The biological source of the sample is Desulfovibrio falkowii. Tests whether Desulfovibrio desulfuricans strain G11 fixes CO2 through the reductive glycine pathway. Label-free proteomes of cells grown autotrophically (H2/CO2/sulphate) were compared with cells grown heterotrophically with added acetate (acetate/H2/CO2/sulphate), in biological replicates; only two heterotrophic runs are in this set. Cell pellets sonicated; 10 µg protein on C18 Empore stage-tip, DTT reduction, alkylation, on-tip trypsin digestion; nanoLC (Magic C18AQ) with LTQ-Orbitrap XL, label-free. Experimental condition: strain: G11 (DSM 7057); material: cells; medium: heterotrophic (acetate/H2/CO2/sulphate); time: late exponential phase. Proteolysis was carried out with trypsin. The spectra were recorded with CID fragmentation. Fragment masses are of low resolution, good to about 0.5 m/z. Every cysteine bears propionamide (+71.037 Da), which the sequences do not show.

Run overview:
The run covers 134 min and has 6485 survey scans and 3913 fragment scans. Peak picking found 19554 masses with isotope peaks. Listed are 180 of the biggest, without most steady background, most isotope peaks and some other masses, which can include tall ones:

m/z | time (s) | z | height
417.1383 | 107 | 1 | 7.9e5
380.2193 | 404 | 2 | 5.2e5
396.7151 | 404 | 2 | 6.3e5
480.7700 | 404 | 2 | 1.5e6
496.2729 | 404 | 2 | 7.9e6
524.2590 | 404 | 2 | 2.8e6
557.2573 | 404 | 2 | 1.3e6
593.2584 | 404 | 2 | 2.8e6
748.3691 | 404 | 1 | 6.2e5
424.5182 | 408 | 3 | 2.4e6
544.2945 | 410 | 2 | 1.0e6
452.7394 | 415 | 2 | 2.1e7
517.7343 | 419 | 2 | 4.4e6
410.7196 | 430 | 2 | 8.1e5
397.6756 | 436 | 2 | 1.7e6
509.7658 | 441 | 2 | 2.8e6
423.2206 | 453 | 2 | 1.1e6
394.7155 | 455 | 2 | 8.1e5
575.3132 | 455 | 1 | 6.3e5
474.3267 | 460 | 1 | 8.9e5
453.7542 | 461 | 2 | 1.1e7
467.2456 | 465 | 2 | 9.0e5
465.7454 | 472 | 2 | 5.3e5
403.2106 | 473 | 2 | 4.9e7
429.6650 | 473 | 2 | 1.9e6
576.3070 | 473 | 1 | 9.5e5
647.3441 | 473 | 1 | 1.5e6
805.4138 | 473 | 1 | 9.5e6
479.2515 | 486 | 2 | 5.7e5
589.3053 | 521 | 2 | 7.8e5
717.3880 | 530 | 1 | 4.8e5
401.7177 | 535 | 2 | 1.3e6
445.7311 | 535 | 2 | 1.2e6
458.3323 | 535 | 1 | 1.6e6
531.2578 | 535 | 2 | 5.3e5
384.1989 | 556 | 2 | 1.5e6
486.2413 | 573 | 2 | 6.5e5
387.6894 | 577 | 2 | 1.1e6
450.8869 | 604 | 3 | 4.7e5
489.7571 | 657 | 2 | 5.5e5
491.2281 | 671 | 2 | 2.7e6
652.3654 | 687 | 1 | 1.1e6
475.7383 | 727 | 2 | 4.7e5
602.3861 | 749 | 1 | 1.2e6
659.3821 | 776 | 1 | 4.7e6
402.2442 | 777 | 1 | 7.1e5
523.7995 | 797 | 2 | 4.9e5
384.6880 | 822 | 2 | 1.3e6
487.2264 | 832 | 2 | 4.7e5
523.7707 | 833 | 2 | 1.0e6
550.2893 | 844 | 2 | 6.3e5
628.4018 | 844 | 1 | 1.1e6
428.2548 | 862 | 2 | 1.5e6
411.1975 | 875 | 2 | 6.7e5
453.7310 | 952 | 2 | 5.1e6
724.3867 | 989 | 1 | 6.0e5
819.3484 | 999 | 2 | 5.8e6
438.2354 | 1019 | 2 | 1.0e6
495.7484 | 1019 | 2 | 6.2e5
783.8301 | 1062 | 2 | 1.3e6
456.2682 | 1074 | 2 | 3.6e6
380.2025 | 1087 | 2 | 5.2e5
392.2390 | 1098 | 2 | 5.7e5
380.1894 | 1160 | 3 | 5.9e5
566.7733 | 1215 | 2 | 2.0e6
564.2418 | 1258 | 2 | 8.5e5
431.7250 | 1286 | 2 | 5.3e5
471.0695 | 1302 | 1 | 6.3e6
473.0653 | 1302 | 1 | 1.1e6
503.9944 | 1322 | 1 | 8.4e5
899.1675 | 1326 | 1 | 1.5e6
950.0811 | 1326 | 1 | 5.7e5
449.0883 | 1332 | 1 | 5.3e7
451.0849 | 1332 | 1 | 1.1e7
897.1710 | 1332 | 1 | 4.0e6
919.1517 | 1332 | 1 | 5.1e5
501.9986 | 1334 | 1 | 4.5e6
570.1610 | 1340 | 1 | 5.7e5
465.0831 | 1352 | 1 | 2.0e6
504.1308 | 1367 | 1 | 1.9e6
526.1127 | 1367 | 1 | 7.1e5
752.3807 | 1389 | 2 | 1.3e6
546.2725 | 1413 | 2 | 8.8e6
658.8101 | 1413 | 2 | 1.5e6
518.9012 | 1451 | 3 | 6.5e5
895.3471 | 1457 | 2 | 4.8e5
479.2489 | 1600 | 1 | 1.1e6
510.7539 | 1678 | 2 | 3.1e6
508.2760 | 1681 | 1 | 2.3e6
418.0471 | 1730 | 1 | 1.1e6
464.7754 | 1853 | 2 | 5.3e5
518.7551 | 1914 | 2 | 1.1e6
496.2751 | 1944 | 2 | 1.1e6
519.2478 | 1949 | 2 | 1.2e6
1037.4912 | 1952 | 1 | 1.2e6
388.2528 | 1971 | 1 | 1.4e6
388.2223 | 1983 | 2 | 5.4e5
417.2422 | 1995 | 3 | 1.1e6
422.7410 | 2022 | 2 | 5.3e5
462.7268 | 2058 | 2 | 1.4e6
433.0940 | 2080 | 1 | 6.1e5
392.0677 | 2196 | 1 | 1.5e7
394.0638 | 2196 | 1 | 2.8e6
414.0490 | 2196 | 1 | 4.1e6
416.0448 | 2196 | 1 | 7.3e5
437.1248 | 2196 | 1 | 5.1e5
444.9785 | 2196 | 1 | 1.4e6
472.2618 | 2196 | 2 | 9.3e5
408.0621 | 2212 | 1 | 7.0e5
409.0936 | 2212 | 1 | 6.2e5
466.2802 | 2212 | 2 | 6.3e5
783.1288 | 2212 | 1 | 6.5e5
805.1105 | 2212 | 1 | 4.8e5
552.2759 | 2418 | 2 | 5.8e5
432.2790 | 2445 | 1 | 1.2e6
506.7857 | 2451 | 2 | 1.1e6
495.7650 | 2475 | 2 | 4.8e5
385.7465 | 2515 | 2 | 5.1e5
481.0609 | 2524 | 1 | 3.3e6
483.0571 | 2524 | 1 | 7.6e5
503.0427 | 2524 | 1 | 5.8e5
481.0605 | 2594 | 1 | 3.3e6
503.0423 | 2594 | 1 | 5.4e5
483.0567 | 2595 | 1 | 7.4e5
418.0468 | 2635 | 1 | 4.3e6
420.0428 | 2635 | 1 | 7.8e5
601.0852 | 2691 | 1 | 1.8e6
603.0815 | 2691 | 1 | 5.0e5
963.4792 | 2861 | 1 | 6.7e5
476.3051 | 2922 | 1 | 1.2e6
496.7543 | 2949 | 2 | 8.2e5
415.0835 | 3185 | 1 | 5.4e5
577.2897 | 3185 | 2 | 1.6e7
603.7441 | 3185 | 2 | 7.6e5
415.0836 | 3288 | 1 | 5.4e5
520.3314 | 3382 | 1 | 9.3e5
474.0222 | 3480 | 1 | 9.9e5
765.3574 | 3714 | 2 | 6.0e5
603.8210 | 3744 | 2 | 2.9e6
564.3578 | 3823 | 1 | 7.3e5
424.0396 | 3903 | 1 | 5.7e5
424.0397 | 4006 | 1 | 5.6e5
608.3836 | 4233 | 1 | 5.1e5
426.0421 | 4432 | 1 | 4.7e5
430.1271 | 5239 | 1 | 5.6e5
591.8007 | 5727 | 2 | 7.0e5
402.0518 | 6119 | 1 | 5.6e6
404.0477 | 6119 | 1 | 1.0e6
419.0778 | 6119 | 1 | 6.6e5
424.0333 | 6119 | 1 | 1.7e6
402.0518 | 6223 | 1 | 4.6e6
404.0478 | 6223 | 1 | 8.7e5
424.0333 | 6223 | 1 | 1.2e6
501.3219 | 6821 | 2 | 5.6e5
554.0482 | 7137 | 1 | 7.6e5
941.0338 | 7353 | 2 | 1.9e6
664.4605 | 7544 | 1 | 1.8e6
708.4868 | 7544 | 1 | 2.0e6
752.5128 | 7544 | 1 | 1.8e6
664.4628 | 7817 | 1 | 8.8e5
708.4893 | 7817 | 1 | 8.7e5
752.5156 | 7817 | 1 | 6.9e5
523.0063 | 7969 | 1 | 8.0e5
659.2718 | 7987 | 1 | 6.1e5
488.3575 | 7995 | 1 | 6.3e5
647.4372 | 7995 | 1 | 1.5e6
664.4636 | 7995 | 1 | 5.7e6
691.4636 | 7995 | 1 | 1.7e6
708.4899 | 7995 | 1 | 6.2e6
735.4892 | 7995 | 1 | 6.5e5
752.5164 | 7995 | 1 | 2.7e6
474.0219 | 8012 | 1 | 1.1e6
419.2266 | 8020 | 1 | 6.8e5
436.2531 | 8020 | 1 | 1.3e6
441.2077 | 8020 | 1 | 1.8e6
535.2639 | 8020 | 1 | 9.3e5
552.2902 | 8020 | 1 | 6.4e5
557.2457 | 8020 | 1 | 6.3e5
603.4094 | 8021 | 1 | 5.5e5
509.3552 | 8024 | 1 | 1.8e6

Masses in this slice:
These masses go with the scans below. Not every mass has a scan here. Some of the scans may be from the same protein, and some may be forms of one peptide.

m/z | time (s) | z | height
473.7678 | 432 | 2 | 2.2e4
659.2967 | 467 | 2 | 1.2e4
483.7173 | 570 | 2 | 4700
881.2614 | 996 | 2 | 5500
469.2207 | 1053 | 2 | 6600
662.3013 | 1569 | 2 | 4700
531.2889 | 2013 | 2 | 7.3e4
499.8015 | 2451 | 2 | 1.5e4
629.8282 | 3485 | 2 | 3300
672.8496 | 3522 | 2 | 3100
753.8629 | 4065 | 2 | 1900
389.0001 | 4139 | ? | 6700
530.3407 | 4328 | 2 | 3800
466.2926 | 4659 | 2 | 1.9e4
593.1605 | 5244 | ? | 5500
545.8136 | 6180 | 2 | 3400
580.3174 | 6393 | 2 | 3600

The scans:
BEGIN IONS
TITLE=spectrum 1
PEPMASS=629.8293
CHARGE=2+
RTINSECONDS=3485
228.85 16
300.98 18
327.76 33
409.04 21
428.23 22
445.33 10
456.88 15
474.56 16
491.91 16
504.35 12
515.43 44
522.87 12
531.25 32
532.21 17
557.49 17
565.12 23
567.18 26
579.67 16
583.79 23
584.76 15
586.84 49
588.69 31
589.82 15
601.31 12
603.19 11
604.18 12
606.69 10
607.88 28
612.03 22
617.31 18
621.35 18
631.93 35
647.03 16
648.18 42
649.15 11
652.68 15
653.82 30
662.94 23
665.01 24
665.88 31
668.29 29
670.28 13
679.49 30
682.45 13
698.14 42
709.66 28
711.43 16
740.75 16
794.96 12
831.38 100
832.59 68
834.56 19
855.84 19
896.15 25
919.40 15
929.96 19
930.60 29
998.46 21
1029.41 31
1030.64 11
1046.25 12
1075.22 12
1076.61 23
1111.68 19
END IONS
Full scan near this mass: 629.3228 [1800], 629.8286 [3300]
Shortlist:
  EVVVNEGPTWK as its M+1 isotope	99%
Source protein: Large ribosomal subunit protein uL22 (rplV, A0ABQ0E9N4)
Fragment matches:
| m/z | ion |
|---|---|
| 515.43 | y9++ |
| 531.25 | y4 |
| 670.28 | b6 |
| 831.38 | y7 |
| 930.60 | y8 |
| 1029.41 | y9 |
| 1111.68 | b10 or y10-NH3 |

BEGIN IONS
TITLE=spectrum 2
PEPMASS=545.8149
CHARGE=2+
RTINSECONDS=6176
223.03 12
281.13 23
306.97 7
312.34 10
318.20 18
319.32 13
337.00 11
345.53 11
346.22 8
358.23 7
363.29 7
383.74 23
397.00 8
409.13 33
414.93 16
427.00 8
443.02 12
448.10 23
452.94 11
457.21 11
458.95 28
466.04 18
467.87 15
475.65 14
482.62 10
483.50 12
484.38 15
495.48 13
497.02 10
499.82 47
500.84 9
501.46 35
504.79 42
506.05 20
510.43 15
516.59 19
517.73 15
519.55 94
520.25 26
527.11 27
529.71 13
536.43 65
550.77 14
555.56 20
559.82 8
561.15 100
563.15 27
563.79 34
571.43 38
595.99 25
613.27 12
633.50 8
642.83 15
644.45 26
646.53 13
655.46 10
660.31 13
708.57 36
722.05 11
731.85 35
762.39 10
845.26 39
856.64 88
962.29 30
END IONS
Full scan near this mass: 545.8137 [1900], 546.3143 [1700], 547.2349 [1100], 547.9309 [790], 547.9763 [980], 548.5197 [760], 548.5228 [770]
Shortlist:
  AYDGLLVLAR	95%
Source protein: FAD-dependent oxidoreductase (Defa_00990, A0ABQ0E4K8)
Fragment matches:
| m/z | ion |
|---|---|
| 510.43 | y9++ |
| 520.25 | b5 |
| 536.43 | precursor-H2O++ |
| 571.43 | y5 |
| 633.50 | b6 |
| 845.26 | b8 |
| 856.64 | y8 |

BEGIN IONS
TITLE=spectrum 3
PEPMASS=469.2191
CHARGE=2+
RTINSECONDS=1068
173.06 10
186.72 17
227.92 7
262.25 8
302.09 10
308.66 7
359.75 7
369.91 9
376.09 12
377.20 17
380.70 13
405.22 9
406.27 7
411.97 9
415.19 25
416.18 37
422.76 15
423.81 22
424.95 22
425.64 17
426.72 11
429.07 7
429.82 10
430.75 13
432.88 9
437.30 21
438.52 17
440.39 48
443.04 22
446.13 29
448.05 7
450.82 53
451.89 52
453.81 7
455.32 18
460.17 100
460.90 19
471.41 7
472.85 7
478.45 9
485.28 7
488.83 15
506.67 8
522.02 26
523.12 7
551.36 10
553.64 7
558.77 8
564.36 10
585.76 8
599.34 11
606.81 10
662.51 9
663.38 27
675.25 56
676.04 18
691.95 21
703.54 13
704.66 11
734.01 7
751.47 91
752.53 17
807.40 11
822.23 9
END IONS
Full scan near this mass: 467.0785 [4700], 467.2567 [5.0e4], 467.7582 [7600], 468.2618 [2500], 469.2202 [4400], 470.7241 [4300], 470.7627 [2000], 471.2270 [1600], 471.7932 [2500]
Shortlist:
  SVDNPYSR	65%
Source protein: Dihydroxy-acid dehydratase (ilvD, A0ABQ0E4C6), if the peptide is right
Fragment matches:
| m/z | ion |
|---|---|
| 186.72 | b2 |
| 302.09 | b3 |
| 376.09 | y6++ |
| 416.18 | b4 |
| 425.64 | y7++ |
| 460.17 | precursor-H2O++ |
| 522.02 | y4 |
| 523.12 | y4 13C |
| 734.01 | y6-NH3 |
| 751.47 | y6 |
| 752.53 | y6 13C |

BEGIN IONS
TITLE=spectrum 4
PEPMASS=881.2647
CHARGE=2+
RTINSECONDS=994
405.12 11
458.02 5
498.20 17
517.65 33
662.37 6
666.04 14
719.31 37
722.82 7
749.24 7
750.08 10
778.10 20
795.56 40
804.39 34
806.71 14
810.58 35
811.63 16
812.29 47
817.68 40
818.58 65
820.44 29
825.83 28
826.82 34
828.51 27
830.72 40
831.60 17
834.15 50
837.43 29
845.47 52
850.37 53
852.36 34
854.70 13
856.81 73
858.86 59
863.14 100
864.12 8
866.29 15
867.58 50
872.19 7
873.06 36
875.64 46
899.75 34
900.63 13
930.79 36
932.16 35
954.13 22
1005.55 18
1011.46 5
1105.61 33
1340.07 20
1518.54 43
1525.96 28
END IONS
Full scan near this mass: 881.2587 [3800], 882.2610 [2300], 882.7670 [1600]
Shortlist: no reliable match

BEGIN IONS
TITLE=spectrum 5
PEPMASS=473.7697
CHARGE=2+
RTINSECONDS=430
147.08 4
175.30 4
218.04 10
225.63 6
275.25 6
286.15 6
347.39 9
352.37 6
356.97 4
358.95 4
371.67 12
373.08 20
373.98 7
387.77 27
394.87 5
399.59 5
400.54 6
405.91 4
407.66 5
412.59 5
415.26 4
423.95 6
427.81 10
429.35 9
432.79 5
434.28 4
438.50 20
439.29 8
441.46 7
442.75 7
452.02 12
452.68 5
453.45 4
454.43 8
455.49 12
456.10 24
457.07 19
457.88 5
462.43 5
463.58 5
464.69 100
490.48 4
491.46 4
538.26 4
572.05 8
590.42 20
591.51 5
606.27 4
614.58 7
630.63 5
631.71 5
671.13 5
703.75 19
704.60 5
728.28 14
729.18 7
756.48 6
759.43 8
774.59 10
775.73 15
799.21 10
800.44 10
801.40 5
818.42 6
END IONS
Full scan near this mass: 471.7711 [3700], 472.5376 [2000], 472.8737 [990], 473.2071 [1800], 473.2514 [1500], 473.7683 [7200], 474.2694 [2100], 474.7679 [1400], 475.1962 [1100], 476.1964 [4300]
Shortlist:
  ATAIDRTAK	75%
Source protein: FAD-dependent oxidoreductase (Defa_00990, A0ABQ0E4K8), if the peptide is right
Fragment matches:
| m/z | ion |
|---|---|
| 147.08 | y1 |
| 218.04 | y2 |
| 387.77 | y7++ |
| 438.50 | y8++ |
| 454.43 | b5-H2O |
| 464.69 | precursor-H2O++ |
| 590.42 | y5 |
| 591.51 | y5 13C |
| 756.48 | y7-H2O |
| 774.59 | y7 |

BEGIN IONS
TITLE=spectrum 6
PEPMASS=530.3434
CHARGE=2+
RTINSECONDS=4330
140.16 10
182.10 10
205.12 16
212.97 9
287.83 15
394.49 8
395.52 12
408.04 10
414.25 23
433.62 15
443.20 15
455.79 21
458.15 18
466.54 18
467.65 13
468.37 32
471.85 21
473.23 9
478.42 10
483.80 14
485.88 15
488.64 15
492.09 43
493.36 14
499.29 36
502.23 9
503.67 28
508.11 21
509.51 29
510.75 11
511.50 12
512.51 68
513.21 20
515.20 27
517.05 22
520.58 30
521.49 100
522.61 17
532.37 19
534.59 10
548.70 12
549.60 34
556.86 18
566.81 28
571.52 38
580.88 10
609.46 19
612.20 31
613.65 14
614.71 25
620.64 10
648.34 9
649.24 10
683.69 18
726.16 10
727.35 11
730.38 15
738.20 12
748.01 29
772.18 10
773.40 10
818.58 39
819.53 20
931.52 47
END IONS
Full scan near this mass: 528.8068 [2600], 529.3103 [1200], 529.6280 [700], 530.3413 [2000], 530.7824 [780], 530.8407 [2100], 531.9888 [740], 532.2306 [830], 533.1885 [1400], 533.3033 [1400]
Shortlist:
  KLGISIISTK	90%
Source protein: Amino acid ABC transporter substrate-binding protein (Defa_07580, A0ABQ0E6N3)
Fragment matches:
| m/z | ion |
|---|---|
| 466.54 | y9++ |
| 499.29 | b5 |
| 521.49 | precursor-H2O++ |
| 612.20 | b6 |
| 648.34 | y6 |
| 818.58 | y8 |
| 819.53 | y8 13C |
| 931.52 | y9 |

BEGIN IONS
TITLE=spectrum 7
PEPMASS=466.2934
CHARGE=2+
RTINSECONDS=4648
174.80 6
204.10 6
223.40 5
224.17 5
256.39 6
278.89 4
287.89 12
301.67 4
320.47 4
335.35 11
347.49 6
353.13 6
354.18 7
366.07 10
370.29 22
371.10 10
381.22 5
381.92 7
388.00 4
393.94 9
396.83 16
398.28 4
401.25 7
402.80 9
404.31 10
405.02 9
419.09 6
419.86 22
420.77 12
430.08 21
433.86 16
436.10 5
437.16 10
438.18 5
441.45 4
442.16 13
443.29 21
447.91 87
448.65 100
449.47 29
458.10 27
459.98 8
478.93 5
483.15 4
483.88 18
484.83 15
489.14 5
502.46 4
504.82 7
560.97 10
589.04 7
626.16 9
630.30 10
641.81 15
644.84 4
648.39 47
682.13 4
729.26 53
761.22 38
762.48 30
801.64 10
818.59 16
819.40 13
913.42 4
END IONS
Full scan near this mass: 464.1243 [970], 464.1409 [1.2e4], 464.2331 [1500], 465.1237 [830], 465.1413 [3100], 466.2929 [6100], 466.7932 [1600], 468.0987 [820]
Shortlist:
  LGISIISTK	99%
Source protein: Amino acid ABC transporter substrate-binding protein (Defa_07580, A0ABQ0E6N3)
Fragment matches:
| m/z | ion |
|---|---|
| 353.13 | b4-H2O |
| 381.22 | y7++ |
| 430.08 | y4-H2O |
| 447.91 | y4 |
| 630.30 | y6-H2O |
| 648.39 | y6 |
| 761.22 | y7 |
| 818.59 | y8 |

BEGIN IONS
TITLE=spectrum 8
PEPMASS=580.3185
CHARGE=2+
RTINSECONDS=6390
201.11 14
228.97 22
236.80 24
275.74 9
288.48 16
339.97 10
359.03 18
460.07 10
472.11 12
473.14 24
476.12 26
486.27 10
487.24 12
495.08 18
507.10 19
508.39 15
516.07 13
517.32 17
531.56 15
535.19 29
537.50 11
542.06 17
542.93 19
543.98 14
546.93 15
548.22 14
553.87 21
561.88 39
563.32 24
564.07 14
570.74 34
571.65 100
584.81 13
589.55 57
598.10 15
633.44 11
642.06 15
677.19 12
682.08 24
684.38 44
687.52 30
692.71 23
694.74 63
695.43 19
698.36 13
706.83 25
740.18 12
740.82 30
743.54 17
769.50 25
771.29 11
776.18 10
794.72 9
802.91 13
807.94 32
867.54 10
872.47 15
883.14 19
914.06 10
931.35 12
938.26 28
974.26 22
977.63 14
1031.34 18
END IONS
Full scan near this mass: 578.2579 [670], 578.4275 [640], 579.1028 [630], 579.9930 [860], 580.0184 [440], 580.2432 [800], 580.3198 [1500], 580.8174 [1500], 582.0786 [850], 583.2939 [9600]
Shortlist:
  DLENVLSLTR	99%
Source protein: FAD-dependent oxidoreductase (Defa_00990, A0ABQ0E4K8)
Fragment matches:
| m/z | ion |
|---|---|
| 201.11 | a2 |
| 228.97 | b2 |
| 472.11 | b4 |
| 476.12 | y4 |
| 571.65 | precursor-H2O++ |
| 589.55 | y5 |
| 684.38 | b6 |
| 771.29 | b7 |
| 867.54 | b8-NH3 |
| 931.35 | y8 |

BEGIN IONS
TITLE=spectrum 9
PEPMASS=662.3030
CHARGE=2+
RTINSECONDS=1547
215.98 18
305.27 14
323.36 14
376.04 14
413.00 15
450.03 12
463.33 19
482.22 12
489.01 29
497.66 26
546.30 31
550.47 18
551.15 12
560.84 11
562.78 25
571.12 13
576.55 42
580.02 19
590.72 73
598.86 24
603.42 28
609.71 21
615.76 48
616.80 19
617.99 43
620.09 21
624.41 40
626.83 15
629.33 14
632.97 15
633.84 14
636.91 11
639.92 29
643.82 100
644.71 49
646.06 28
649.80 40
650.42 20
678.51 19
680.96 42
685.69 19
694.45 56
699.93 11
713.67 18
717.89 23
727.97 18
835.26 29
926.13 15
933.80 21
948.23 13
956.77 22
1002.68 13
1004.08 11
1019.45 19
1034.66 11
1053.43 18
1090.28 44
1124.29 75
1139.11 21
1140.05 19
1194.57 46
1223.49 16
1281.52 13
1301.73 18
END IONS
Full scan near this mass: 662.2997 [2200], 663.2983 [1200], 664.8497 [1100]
Shortlist:
  AQASMMQAEAASK	99%
Source protein: Methyl-accepting chemotaxis protein (Defa_28700, A0ABQ0ECB6)
Fragment matches:
| m/z | ion |
|---|---|
| 215.98 | y2-H2O |
| 305.27 | y3 |
| 376.04 | y4 |
| 489.01 | b5 |
| 562.78 | y11++ |
| 620.09 | b6 |
| 626.83 | y12++ |
| 835.26 | y8 |
| 948.23 | b9 |
| 1019.45 | b10 |
| 1053.43 | y10 |
| 1090.28 | b11 |
| 1124.29 | y11 |

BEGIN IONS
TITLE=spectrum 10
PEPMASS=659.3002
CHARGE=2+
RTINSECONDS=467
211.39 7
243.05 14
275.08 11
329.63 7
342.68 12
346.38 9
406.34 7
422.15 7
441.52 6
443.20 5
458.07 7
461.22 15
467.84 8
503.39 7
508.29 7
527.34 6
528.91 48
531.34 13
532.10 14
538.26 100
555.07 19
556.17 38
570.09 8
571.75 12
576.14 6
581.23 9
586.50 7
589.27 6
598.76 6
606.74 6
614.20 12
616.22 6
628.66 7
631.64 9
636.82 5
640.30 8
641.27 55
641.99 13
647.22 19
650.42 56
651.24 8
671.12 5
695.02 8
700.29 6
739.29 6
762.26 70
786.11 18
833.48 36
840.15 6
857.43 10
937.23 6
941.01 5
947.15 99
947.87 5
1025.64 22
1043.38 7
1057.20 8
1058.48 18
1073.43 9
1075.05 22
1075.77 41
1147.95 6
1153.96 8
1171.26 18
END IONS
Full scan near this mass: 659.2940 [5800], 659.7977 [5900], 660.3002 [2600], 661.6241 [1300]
Shortlist:
  LEQNADDADAQK	99%
Source protein: OmpH family outer membrane protein (Defa_01100, A0ABQ0E4J0)
Fragment matches:
| m/z | ion |
|---|---|
| 243.05 | b2 |
| 275.08 | y2 |
| 346.38 | y3 |
| 443.20 | y4-H2O |
| 461.22 | y4 |
| 532.10 | y5 |
| 538.26 | y10++ or b5-H2O |
| 556.17 | b5 |
| 647.22 | y6 |
| 650.42 | precursor-H2O++ |
| 671.12 | b6 |
| 762.26 | y7 |
| 786.11 | b7 |
| 833.48 | y8 |
| 840.15 | b8-NH3 |
| 857.43 | b8 |
| 947.15 | y9 |
| 1043.38 | b10 |
| 1058.48 | y10-NH3 |
| 1075.77 | y10 |
| 1171.26 | b11 |

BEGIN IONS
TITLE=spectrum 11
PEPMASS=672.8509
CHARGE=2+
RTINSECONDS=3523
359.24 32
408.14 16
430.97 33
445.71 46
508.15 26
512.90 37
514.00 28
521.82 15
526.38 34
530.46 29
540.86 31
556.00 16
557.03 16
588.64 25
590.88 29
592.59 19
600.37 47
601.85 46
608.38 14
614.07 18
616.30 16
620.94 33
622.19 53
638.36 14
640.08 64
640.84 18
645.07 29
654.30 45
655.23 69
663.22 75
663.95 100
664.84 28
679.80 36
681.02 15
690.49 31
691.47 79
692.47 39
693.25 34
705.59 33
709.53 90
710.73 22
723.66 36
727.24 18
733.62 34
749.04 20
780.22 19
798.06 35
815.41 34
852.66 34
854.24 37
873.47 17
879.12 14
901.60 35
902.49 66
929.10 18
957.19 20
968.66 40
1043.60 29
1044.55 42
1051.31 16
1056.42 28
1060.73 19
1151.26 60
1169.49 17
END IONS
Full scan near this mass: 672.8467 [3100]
Shortlist: unassigned

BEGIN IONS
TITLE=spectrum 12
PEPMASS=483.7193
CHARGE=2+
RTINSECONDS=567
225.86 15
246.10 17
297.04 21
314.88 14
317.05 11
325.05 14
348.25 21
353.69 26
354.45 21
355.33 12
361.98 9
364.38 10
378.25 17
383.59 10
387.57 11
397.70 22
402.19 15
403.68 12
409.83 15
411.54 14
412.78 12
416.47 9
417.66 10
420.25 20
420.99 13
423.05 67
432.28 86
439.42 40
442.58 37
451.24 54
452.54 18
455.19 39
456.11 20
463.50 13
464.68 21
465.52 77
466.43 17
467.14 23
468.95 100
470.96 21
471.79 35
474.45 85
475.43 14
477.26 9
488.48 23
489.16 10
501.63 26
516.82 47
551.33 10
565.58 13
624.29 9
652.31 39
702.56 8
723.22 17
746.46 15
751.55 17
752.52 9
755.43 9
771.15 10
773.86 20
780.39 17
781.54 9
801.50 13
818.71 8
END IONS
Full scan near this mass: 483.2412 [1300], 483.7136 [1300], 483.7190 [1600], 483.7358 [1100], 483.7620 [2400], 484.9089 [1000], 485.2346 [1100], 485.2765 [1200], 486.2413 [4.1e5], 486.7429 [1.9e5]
Shortlist:
  ENAGYDAAR	90%
Source protein: Transcription elongation factor GreA (greA, A0ABQ0E809)
Fragment matches:
| m/z | ion |
|---|---|
| 246.10 | y2 |
| 297.04 | b3-H2O |
| 317.05 | y3 |
| 432.28 | y4 |
| 474.45 | precursor-H2O++ |
| 652.31 | y6 |
| 723.22 | y7 |

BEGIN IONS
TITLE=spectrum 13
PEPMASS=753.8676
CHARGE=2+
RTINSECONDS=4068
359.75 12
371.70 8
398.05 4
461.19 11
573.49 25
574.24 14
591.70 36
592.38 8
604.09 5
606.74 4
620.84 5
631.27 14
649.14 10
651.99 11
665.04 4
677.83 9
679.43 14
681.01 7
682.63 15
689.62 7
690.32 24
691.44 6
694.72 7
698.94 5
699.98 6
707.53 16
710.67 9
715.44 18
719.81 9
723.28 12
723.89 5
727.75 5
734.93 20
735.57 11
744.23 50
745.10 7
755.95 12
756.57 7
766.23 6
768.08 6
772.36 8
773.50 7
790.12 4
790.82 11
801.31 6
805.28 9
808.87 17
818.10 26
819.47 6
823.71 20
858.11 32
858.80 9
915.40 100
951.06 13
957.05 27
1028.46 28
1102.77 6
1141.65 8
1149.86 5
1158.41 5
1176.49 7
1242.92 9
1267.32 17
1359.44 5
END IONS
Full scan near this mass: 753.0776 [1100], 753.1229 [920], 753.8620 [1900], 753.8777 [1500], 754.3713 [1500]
Shortlist:
  TYTILGPDEADPSK	90%
Source protein: Transcription elongation factor GreA (greA, A0ABQ0E809)
Fragment matches:
| m/z | ion |
|---|---|
| 461.19 | b4-H2O |
| 574.24 | b5-H2O |
| 592.38 | b5 |
| 631.27 | b6-H2O |
| 649.14 | b6 |
| 858.11 | y8 |
| 915.40 | y9 |
| 1028.46 | y10 |
| 1141.65 | y11 |
| 1158.41 | b11-H2O |
| 1176.49 | b11 |

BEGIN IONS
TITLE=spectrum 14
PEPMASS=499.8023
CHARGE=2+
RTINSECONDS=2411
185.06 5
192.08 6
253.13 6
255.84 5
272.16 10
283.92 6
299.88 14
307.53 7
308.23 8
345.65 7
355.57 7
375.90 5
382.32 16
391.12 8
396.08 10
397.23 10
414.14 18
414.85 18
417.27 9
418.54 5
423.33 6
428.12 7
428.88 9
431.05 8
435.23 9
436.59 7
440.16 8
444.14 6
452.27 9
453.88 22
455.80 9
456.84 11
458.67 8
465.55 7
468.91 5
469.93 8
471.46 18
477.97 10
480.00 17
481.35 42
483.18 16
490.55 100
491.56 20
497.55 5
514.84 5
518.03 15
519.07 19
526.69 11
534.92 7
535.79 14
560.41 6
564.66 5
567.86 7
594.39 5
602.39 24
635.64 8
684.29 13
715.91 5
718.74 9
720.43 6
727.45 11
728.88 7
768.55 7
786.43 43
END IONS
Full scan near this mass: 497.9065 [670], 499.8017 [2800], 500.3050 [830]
Shortlist:
  LVLATGATPR	90%
Source protein: FAD-dependent oxidoreductase (Defa_00990, A0ABQ0E4K8)
Fragment matches:
| m/z | ion |
|---|---|
| 185.06 | a2 |
| 272.16 | y2 |
| 308.23 | b3-H2O |
| 397.23 | b4 |
| 444.14 | y4 |
| 490.55 | precursor-H2O++ |
| 602.39 | y6 |
| 727.45 | b8 |
| 786.43 | y8 |

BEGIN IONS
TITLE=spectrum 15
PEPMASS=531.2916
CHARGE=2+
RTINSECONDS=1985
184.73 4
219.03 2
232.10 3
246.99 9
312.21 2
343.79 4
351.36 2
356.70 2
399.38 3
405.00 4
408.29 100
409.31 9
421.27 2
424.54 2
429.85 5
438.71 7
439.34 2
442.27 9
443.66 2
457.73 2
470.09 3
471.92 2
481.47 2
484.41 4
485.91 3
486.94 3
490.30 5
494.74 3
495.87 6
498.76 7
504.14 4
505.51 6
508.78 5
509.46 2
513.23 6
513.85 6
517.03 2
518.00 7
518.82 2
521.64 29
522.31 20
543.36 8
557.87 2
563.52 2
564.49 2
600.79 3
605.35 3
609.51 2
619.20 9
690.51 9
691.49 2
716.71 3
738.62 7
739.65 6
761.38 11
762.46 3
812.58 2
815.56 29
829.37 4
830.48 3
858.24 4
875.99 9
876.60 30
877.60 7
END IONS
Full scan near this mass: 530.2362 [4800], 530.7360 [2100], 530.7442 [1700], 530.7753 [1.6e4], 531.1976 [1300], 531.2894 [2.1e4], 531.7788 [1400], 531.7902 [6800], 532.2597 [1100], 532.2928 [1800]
Shortlist: none found

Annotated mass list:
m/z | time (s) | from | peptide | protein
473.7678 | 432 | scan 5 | ATAIDRTAK (uncertain) | FAD-dependent oxidoreductase (A0ABQ0E4K8), if the peptide is right
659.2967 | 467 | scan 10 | LEQNADDADAQK | OmpH family outer membrane protein (A0ABQ0E4J0)
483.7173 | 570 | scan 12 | ENAGYDAAR | greA
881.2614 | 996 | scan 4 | unlabelled | -
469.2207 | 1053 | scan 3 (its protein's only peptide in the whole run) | SVDNPYSR (uncertain) | ilvD, if the peptide is right (rests on one peptide)
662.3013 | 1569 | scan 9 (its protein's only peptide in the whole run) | AQASMMQAEAASK | Methyl-accepting chemotaxis protein (A0ABQ0ECB6) (rests on one peptide)
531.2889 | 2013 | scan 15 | unlabelled | -
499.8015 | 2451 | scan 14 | LVLATGATPR | FAD-dependent oxidoreductase (A0ABQ0E4K8)
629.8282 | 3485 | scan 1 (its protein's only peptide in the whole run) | EVVVNEGPTWK as its M+1 isotope | rplV (rests on one peptide)
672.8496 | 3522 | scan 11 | unlabelled | -
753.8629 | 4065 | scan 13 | TYTILGPDEADPSK | greA
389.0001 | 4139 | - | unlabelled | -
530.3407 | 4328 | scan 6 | KLGISIISTK | Amino acid ABC transporter substrate-binding protein (A0ABQ0E6N3)
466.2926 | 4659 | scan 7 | LGISIISTK | Amino acid ABC transporter substrate-binding protein (A0ABQ0E6N3)
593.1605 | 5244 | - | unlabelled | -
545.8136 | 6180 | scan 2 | AYDGLLVLAR | FAD-dependent oxidoreductase (A0ABQ0E4K8)
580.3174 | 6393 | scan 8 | DLENVLSLTR | FAD-dependent oxidoreductase (A0ABQ0E4K8)

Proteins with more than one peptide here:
- Scans 2, 8 and 14: 3 peptides of FAD-dependent oxidoreductase (Defa_00990, A0ABQ0E4K8). These scans cover residues 116-125, 133-142 and 537-546 of its 569 residues. Scan 5 may belong here too.
- Scans 6 and 7: 2 peptides of Amino acid ABC transporter substrate-binding protein (Defa_07580, A0ABQ0E6N3). These scans cover residues 176-185 of its 302 residues.
- Scans 12 and 13: 2 peptides of Transcription elongation factor GreA (greA, A0ABQ0E809). These scans cover residues 43-51 and 102-115 of its 162 residues.